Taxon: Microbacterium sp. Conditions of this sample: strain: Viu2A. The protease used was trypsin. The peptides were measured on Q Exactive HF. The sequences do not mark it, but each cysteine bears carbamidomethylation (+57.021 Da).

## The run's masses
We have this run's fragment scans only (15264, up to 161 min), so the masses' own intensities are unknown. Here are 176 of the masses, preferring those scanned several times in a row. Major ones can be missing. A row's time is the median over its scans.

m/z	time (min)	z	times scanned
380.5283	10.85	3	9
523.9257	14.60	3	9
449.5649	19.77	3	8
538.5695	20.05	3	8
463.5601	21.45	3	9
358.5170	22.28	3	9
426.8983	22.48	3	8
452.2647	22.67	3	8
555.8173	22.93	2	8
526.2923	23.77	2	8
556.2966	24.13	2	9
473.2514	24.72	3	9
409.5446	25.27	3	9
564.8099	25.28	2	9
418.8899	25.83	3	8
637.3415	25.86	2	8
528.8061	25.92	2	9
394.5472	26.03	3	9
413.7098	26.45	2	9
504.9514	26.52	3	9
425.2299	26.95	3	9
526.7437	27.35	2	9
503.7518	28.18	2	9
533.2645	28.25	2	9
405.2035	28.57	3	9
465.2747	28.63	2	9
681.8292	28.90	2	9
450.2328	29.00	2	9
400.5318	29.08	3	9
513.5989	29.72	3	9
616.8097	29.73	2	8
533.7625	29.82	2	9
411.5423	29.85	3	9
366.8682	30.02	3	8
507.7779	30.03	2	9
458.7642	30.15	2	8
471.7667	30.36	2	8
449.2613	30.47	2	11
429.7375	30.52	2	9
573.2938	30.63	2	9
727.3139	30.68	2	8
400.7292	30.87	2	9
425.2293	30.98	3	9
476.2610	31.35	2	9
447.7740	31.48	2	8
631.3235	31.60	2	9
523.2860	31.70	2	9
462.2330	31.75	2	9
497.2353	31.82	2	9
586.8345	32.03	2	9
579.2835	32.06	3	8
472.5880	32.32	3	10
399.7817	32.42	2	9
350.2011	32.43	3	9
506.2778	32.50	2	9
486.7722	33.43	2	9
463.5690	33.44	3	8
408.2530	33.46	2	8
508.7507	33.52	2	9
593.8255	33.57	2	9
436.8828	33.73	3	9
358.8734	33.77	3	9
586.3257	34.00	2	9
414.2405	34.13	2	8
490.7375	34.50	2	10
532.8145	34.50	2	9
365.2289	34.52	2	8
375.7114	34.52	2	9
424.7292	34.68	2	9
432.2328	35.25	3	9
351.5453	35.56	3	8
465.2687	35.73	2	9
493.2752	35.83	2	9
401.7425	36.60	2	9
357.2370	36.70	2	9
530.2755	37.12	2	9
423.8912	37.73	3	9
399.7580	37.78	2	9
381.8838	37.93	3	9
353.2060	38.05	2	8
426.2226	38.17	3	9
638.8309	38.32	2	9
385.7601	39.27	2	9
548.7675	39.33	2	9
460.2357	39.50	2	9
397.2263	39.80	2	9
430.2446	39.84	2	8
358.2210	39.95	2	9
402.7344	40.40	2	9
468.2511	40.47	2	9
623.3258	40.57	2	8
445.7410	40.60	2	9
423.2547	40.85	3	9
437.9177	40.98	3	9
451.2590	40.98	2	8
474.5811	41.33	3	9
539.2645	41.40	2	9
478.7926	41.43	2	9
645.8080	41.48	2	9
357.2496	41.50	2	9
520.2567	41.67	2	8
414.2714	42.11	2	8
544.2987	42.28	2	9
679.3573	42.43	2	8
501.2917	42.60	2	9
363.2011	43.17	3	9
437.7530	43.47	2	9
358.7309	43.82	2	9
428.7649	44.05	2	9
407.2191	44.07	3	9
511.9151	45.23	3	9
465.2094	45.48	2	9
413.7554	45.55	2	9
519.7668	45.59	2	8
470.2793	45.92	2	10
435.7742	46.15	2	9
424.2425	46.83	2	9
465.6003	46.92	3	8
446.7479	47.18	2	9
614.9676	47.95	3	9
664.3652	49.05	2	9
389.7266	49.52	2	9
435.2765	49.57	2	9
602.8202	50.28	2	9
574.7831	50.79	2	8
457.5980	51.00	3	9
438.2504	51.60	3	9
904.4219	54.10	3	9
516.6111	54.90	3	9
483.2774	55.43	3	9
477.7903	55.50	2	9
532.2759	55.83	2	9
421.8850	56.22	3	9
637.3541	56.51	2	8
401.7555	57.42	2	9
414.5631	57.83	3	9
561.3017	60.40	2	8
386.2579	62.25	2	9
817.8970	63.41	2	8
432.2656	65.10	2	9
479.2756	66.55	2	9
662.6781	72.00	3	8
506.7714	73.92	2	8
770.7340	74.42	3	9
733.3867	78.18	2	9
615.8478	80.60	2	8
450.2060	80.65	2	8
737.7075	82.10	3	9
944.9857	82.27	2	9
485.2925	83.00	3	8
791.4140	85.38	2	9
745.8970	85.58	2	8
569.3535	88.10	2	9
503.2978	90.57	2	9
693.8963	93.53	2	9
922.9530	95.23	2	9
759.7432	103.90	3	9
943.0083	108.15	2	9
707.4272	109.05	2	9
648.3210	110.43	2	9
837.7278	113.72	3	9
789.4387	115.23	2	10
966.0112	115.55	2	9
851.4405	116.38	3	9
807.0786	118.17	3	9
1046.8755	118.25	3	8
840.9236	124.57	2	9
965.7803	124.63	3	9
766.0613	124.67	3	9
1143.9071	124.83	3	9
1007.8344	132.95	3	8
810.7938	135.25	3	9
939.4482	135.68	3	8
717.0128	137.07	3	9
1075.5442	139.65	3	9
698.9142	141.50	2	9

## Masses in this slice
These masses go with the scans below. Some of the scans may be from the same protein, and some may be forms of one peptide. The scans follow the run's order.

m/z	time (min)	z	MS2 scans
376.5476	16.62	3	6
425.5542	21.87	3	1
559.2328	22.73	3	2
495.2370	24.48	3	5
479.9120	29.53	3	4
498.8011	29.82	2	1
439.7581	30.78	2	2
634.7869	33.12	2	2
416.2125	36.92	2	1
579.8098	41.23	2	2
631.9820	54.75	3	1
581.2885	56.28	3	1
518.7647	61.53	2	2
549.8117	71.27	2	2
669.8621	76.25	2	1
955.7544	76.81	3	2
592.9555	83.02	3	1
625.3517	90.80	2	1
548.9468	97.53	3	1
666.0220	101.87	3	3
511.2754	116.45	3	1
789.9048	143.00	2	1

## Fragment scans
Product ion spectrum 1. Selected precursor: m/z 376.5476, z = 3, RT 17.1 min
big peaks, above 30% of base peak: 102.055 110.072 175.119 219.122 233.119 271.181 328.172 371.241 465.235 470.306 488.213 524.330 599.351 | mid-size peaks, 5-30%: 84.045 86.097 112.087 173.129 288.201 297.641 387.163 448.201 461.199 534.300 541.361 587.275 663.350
Ion assignments: 175.119 = y1; 541.361 = y4; 271.181 = y4^2; 371.241 = y6^2; 387.163 = b3; 488.213 = b4; 587.275 = b5; 524.330 = y4-NH3; 86.097 = imm L/I; 112.087 = imm R-NH3
Shortlist: {"DRDTVPIRR": "almost certain"}

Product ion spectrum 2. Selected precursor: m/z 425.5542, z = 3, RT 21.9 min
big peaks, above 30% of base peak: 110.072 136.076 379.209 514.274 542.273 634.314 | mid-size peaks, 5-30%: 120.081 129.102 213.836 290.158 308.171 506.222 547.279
Ion assignments: 547.279 = y4; 634.314 = y5; 308.171 = b3; 379.209 = b4; 542.273 = b5; 129.102 = y1-H2O; 290.158 = b3-H2O; 514.274 = a5; 110.072 = imm H; 136.076 = imm Y
Shortlist: {"HGLAYVSEDRK": "almost certain"}

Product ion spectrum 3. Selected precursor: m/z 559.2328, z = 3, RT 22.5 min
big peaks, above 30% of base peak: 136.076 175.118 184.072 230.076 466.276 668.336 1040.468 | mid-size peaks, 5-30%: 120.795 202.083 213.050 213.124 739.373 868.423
Ion assignments: 175.118 = y1; 466.276 = y3; 668.336 = y5; 739.373 = y6; 868.423 = y7; 1040.468 = y9; 230.076 = b2; 213.050 = b2-NH3; 202.083 = a2; 136.076 = imm Y
Shortlist: {"NDEYNGDEASDYKR": "almost certain"}

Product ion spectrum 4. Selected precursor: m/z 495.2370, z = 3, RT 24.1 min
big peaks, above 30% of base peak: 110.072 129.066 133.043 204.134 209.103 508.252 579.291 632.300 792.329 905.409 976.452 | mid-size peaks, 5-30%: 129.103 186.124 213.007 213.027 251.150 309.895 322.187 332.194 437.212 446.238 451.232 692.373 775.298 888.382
Ion assignments: 204.134 = y2; 332.194 = y4; 446.238 = y5; 632.300 = y7; 792.329 = y8; 905.409 = y9; 976.452 = y10; 129.066 = b2; 508.252 = b5; 579.291 = b6; 692.373 = b7; 129.103 = y1-H2O; 186.124 = y2-H2O; 775.298 = y8-NH3; 888.382 = y9-NH3; 209.103 = HA internal; 251.150 = IH internal; 322.187 = IHA internal; 437.212 = GEIH internal; 451.232 = EIHA internal; 110.072 = imm H; 133.043 = imm C(cam)
Shortlist: {"AGEIHAICGENGAGK": "almost certain"}

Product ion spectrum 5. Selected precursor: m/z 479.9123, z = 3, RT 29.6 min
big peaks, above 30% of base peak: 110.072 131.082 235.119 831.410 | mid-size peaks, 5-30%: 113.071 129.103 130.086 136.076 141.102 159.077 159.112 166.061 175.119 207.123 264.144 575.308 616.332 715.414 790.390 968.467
Ion assignments: none
Shortlist: not identified

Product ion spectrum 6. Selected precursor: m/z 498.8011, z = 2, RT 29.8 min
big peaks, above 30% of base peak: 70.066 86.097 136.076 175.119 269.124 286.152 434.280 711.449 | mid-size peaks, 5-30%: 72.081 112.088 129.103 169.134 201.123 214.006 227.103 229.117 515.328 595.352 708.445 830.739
Ion assignments: 175.119 = y1; 515.328 = y4; 711.449 = y6; 434.280 = y7^2; 286.152 = b2; 595.352 = b5; 708.445 = b6; 269.124 = b2-NH3; 70.066 = imm P; 72.081 = imm V; 86.097 = imm L/I; 112.088 = imm R-NH3
Shortlist: {"ERPVLLNR": "almost certain"}

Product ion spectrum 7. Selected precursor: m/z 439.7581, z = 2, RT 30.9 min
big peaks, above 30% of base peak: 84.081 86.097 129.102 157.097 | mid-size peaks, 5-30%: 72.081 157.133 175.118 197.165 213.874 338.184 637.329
Ion assignments: 175.118 = y1; 338.184 = y2; 637.329 = y5; 84.081 = imm K-NH3; 86.097 = imm L/I
Shortlist: {"KLGIEYR": "almost certain"}

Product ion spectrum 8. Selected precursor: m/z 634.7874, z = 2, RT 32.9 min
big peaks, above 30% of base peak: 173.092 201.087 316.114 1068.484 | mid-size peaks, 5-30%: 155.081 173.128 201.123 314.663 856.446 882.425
Ion assignments: 882.425 = y7; 1068.484 = y9; 201.087 = b2; 316.114 = b3; 173.092 = a2
Shortlist: {"AEDADNETYLK": "highly likely"}

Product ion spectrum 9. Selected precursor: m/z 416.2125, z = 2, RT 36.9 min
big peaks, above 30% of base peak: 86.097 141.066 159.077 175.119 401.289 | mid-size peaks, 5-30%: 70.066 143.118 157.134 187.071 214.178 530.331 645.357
Ion assignments: 175.119 = y1; 401.289 = y3; 530.331 = y4; 645.357 = y5; 187.071 = b2; 159.077 = a2; 86.097 = imm L/I
Shortlist: {"ADDELLR": "highly likely"}

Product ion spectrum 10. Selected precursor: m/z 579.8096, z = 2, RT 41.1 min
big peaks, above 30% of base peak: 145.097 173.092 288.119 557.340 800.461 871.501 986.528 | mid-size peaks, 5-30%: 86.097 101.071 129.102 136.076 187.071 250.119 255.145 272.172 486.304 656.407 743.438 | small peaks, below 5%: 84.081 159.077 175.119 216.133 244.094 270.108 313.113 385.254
Ion assignments: 175.119 = y1; 272.172 = y2; 385.254 = y3; 486.304 = y4; 557.340 = y5; 656.407 = y6; 743.438 = y7; 800.461 = y8; 871.501 = y9; 986.528 = y10; 173.092 = b2; 288.119 = b3; 255.145 = y2-NH3; 270.108 = b3-H2O; 145.097 = a2; 159.077 = AD-CO internal; 187.071 = AD internal; 244.094 = DAG internal; 86.097 = imm L/I
Shortlist: {"TADAGSVATLPR": "almost certain"}

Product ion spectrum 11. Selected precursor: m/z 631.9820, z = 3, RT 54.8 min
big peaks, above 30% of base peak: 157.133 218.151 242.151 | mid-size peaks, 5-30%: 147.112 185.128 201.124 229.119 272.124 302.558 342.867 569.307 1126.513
Ion assignments: 147.112 = y1; 218.151 = y2; 569.307 = y5; 1126.513 = y11; 185.128 = b2; 242.151 = b3; 201.124 = y2-NH3; 157.133 = a2; 229.119 = DI internal; 272.124 = GVD internal
Shortlist: {"ALGVDIAQGQDDAAHVDAK": "highly likely"}

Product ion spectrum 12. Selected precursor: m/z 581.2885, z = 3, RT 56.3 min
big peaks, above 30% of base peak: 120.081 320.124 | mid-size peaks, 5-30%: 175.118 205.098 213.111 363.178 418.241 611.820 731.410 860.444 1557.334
Ion assignments: 175.118 = y1; 418.241 = y4; 731.410 = y7; 860.444 = y8; 611.820 = y12^2; 205.098 = b2; 320.124 = b3; 363.178 = PAGH internal; 120.081 = imm F
Shortlist: {"FGDLSPAGHEEIAAATR": "highly likely"}

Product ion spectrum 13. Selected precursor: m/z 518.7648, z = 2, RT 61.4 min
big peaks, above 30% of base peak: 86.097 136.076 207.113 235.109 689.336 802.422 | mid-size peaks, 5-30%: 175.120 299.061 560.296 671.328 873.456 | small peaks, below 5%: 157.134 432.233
Ion assignments: 175.120 = y1; 432.233 = y3; 560.296 = y4; 689.336 = y5; 802.422 = y6; 873.456 = y7; 235.109 = b2; 671.328 = y5-H2O; 207.113 = a2; 86.097 = imm L/I; 136.076 = imm Y
Shortlist: {"YAIEQWAR": "almost certain"}

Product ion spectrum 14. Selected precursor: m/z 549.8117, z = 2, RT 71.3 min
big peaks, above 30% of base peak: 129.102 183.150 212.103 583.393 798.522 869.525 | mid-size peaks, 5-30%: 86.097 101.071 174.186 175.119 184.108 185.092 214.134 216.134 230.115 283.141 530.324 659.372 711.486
Ion assignments: 175.119 = y1; 530.324 = y4; 659.372 = y5; 869.525 = y7; 230.115 = b2; 212.103 = b2-H2O; 101.071 = a1; 86.097 = imm L/I
Shortlist: {"QTPIEEIIR": "almost certain"}

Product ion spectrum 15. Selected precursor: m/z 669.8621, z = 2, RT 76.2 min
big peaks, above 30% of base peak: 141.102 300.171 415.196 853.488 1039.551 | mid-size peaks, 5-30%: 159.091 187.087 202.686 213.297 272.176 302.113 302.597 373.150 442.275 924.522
Ion assignments: 442.275 = y4; 853.488 = y8; 924.522 = y9; 1039.551 = y10; 300.171 = b2; 415.196 = b3; 272.176 = a2; 302.113 = WD internal; 373.150 = WDA internal; 159.091 = imm W
Shortlist: {"LWDAPVNTPGLR": "highly likely"}

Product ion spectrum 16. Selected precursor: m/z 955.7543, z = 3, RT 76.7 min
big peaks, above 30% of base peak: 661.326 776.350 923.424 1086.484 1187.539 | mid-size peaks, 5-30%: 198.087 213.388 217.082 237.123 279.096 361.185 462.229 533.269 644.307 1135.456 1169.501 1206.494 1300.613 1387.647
Ion assignments: 361.185 = y3; 462.229 = y4; 533.269 = y5; 661.326 = y6; 776.350 = y7; 923.424 = y8; 1086.484 = y9; 1187.539 = y10; 1300.613 = y11; 1387.647 = y12; 217.082 = b2; 1135.456 = b10; 1206.494 = b11; 644.307 = y6-NH3; 279.096 = DY internal
Shortlist: {"TDYDLSSHSEASGQSLTYFDQATGER": "almost certain"}

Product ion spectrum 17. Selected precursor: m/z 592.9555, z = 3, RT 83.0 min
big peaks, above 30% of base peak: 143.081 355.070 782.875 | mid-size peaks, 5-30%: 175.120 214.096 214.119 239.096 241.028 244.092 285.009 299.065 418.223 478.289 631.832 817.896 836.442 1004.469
Ion assignments: 175.120 = y1; 478.289 = y3; 418.223 = y6^2; 631.832 = y11^2; 817.896 = y15^2; 143.081 = b2; 214.119 = b3; 244.092 = AGD internal
Shortlist: {"AAAGDEGAIADLEDRFR": "highly likely"}

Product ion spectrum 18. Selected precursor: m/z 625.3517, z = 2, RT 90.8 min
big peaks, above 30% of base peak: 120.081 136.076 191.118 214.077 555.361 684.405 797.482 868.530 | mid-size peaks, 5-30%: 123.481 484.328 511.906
Ion assignments: 484.328 = y4; 555.361 = y5; 684.405 = y6; 797.482 = y7; 868.530 = y8; 191.118 = a2; 120.081 = imm F; 136.076 = imm Y
Shortlist: {"AFYALEAPVLR": "almost certain"}

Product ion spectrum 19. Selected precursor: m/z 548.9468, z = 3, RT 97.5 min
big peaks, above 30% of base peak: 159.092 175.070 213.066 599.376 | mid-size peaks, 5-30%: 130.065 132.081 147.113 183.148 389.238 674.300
Ion assignments: 147.113 = y1; 389.238 = y3; 599.376 = y5; 674.300 = b6; 175.070 = a2; 159.092 = imm W
Shortlist: {"DSVDKEWWPILEK": "highly likely"}

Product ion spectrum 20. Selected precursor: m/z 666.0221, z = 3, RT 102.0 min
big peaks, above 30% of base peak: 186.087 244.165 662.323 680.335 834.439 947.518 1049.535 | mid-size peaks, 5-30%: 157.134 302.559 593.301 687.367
Ion assignments: 244.165 = y2; 687.367 = y6; 834.439 = y7; 947.518 = y8; 593.301 = b6; 680.335 = b7; 1049.535 = b11; 662.323 = b7-H2O; 186.087 = GQ internal
Shortlist: {"HGLVDASLGQAIFNDTLPK": "highly likely"}

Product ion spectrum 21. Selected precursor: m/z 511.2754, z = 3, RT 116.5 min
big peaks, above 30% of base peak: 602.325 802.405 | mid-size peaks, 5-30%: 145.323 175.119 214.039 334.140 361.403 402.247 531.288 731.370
Ion assignments: 175.119 = y1; 402.247 = y3; 531.288 = y4; 602.325 = y5; 731.370 = y6; 802.405 = y7; 334.140 = AFD internal
Shortlist: {"LAAFDLVAEAENLR": "highly likely"}

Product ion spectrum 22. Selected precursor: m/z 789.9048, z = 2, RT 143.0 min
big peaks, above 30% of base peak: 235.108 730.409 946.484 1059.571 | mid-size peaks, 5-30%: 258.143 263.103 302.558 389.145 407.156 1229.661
Ion assignments: 730.409 = y6; 946.484 = y8; 1059.571 = y9; 263.103 = b2; 407.156 = b4; 389.145 = b4-H2O; 235.108 = a2; 258.143 = SGI internal
Shortlist: {"DFSGIITDIRDDLV": "highly likely"}

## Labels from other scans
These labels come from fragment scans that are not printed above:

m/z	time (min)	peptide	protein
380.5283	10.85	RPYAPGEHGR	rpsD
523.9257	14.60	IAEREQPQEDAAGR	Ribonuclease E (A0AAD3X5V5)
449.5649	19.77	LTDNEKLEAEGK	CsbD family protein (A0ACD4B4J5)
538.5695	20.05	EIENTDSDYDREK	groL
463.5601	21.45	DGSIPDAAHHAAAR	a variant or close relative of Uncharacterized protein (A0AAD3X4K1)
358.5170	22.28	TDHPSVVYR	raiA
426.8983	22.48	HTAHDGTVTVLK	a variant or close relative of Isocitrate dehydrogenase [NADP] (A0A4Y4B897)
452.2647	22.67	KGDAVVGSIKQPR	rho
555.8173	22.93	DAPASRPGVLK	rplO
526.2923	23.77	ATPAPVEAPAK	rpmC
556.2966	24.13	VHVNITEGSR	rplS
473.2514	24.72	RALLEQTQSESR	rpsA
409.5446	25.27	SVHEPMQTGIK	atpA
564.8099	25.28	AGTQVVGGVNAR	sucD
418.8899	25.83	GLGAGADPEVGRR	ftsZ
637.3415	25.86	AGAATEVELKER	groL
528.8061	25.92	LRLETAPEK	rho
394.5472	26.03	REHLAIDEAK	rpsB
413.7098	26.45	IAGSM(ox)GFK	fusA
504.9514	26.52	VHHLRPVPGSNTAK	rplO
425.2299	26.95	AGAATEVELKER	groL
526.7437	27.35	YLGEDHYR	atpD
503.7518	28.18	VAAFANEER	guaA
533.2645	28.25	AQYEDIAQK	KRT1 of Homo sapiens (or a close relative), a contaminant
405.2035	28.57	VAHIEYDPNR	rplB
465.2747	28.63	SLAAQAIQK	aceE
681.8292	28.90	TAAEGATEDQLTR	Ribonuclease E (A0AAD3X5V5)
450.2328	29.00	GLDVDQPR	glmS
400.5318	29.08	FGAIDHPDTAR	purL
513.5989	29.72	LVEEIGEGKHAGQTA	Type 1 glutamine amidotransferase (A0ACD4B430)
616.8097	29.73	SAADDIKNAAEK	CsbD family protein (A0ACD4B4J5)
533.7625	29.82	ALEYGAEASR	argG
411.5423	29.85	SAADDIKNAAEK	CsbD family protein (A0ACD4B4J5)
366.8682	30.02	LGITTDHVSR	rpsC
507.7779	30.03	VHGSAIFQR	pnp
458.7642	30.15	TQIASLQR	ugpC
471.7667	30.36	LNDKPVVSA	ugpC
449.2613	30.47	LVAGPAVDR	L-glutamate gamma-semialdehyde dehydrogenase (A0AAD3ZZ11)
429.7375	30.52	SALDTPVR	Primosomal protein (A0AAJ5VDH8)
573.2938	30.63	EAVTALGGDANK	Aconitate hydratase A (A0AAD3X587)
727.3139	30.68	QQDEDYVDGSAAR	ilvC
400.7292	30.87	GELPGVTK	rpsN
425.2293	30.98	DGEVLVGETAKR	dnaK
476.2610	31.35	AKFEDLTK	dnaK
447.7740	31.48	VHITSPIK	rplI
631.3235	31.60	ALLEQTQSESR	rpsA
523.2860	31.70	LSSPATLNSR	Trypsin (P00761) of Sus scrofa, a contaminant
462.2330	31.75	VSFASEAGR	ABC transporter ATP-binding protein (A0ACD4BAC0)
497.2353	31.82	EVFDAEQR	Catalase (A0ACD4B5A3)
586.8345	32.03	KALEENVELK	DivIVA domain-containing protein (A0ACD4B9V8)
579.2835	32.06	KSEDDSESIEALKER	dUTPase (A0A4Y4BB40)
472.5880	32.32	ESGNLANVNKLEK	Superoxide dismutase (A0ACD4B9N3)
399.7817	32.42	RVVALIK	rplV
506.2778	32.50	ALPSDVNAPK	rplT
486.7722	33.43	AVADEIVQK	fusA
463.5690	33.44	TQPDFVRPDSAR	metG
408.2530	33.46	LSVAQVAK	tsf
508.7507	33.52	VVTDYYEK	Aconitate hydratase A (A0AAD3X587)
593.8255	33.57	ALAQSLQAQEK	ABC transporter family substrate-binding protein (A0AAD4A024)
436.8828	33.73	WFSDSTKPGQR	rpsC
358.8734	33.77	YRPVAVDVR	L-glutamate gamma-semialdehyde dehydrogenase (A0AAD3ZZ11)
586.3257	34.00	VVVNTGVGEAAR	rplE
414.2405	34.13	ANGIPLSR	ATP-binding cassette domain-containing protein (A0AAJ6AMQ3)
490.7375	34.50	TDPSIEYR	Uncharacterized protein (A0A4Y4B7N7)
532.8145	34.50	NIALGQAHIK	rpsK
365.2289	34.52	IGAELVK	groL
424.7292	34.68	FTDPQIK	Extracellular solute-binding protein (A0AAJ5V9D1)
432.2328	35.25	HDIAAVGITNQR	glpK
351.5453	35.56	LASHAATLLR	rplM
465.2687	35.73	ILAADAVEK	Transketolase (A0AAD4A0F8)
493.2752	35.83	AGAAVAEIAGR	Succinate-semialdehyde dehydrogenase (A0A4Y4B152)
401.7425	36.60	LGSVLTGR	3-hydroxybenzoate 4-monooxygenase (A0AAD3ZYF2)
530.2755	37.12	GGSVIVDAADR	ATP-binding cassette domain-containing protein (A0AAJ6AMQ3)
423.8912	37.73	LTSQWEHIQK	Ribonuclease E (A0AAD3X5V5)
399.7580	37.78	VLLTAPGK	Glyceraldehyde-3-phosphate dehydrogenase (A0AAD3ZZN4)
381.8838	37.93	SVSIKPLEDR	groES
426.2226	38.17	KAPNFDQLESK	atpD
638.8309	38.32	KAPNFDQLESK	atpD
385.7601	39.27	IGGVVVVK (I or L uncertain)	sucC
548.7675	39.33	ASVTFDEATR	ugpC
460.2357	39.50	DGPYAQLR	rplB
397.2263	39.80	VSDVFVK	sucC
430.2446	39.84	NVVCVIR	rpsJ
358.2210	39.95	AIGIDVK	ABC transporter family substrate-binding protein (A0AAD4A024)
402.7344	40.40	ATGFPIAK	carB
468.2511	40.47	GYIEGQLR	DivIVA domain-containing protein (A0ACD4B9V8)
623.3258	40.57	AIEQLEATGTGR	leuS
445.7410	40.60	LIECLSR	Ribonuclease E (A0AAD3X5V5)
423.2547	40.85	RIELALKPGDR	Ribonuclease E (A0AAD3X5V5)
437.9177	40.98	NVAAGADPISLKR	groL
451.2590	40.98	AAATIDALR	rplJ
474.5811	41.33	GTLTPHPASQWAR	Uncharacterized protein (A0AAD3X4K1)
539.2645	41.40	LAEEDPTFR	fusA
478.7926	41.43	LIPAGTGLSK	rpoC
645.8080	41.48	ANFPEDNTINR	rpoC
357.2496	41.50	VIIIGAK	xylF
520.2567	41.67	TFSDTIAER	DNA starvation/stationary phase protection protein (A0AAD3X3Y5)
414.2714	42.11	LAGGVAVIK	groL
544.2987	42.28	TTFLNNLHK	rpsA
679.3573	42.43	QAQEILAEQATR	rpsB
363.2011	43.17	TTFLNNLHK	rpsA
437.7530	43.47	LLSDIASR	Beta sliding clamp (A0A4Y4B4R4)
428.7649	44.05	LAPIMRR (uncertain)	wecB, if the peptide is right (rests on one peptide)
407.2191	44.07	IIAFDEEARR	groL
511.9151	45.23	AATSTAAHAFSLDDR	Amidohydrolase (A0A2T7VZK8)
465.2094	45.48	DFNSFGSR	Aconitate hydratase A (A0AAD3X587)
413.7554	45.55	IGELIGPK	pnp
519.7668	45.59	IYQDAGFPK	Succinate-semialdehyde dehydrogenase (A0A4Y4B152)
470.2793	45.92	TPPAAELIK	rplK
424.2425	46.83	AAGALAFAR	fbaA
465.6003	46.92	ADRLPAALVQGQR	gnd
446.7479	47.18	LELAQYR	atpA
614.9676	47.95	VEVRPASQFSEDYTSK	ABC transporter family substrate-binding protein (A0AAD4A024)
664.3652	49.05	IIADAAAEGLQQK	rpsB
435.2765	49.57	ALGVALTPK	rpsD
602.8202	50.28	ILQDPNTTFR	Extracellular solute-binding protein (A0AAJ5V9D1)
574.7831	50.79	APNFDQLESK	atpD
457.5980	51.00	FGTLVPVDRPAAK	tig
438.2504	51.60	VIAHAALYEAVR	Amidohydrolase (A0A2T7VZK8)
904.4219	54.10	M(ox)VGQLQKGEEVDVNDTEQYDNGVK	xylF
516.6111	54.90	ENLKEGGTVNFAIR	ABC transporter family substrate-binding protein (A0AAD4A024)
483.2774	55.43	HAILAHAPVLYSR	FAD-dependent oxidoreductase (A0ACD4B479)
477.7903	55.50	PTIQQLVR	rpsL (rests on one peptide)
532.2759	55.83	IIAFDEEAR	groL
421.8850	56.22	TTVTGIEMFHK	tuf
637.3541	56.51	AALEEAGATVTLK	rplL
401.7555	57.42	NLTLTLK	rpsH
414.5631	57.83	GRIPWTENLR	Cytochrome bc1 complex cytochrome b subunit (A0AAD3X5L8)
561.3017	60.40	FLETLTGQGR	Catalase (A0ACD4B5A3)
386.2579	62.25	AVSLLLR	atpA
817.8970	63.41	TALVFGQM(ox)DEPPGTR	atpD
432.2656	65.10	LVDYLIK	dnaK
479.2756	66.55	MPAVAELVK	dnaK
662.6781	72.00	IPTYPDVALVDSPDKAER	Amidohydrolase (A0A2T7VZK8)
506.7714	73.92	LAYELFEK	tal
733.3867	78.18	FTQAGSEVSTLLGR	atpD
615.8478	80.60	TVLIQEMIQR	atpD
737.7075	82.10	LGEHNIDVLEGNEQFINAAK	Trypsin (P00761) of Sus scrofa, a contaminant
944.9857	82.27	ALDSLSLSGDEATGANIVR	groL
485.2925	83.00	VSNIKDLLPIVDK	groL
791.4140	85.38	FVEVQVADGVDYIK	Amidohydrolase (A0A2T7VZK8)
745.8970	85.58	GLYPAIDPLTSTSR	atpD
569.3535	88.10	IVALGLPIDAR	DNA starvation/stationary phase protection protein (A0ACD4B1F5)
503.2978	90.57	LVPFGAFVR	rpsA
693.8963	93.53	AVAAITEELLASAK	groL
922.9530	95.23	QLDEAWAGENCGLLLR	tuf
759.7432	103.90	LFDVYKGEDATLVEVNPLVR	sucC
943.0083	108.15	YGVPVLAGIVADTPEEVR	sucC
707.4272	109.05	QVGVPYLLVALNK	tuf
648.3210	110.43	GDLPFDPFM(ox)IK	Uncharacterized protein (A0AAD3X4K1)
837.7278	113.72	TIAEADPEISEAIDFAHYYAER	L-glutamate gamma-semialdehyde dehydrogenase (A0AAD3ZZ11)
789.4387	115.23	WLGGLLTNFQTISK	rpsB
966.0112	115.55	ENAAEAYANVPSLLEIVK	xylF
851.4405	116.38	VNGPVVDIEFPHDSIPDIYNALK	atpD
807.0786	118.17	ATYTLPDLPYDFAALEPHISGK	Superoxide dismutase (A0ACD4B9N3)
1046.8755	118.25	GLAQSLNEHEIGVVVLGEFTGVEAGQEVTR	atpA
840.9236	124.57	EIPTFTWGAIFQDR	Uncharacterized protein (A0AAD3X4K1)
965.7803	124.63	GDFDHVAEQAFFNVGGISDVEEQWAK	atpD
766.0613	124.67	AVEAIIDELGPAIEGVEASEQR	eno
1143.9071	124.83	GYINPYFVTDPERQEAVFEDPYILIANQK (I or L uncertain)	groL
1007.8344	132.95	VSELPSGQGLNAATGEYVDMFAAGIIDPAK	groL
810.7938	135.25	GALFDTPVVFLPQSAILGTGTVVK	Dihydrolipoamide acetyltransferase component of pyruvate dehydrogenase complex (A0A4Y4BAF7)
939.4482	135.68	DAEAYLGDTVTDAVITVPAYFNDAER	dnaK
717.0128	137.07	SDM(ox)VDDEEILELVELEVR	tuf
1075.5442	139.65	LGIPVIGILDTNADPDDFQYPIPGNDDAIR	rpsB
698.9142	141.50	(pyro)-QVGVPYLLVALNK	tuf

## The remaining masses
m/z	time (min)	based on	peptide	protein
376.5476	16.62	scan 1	DRDTVPIRR	purH
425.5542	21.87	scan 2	HGLAYVSEDRK	Xylose ABC transporter ATP-binding protein (A0A4Y4BC41)
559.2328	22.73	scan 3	NDEYNGDEASDYKR	ABC transporter substrate-binding protein (A0AAJ5VB64)
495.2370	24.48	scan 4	AGEIHAICGENGAGK	Xylose ABC transporter ATP-binding protein (A0A4Y4BC41)
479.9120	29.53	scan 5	no label	-
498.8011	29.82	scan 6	ERPVLLNR	rpoC
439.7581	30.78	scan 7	KLGIEYR	purF
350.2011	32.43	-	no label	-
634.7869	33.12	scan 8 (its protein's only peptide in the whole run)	AEDADNETYLK	Methionine ABC transporter substrate-binding protein (A0AAD3X1U2) (rests on one peptide)
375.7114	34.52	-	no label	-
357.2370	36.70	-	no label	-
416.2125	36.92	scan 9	ADDELLR	dhaK
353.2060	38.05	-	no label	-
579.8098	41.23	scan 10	TADAGSVATLPR	Phospho-sugar mutase (A0ACD4B9X1)
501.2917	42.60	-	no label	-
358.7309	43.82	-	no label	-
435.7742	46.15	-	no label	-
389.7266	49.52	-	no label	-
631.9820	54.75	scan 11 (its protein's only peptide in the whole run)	ALGVDIAQGQDDAAHVDAK	VOC family protein (A0ACD4B512) (rests on one peptide)
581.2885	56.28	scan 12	FGDLSPAGHEEIAAATR	DUF885 domain-containing protein (A0A4Y4B987)
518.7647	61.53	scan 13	YAIEQWAR	glmS
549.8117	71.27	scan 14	QTPIEEIIR	3-hydroxybenzoate 4-monooxygenase (A0AAD3ZYF2)
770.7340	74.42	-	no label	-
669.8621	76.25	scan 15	LWDAPVNTPGLR	dhaK
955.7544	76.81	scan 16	TDYDLSSHSEASGQSLTYFDQATGER	Glycine--tRNA ligase (A0ACD4B4R8)
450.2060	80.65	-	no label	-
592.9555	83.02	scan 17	AAAGDEGAIADLEDRFR	Phospho-sugar mutase (A0ACD4B9X1)
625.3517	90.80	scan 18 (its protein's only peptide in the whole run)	AFYALEAPVLR	2-oxoisovalerate dehydrogenase subunit beta (A0A4Y4B4M5) (rests on one peptide)
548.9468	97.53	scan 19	DSVDKEWWPILEK	Multifunctional oxoglutarate decarboxylase/oxoglutarate dehydrogenase thiamine pyrophosphate-binding subunit/dihydrolipoyllysine-residue succinyltransferase subunit (A0AAD3ZZE2)
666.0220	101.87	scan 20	HGLVDASLGQAIFNDTLPK	rpoC
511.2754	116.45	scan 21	LAAFDLVAEAENLR	rpoC
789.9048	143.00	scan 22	DFSGIITDIRDDLV	3-hydroxyisobutyrate dehydrogenase (A0A4Y4B6D2)

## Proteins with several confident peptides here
- Scans 2 and 4: 2 peptides of Xylose ABC transporter ATP-binding protein (MLI01_25320, A0A4Y4BC41, Microbacterium maritypicum). These scans cover residues 39-53 and 350-360 of its 522 residues.
- Scans 6, 20 and 21: 3 peptides of DNA-directed RNA polymerase subunit beta' (rpoC, A0A4Y4B5L0, Microbacterium maritypicum). These scans cover residues 265-278, 493-500 and 644-662 of its 1291 residues.
- Scans 9 and 15: 2 peptides of phosphoenolpyruvate--glycerone phosphotransferase (dhaK, A0AAJ6AQX5, Microbacterium maritypicum). These scans cover residues 309-327 of its 330 residues.
- Scans 10 and 17: 2 peptides of Phospho-sugar mutase (NMQ05_06335, A0ACD4B9X1, Microbacterium maritypicum). These scans cover residues 32-48 and 191-202 of its 556 residues.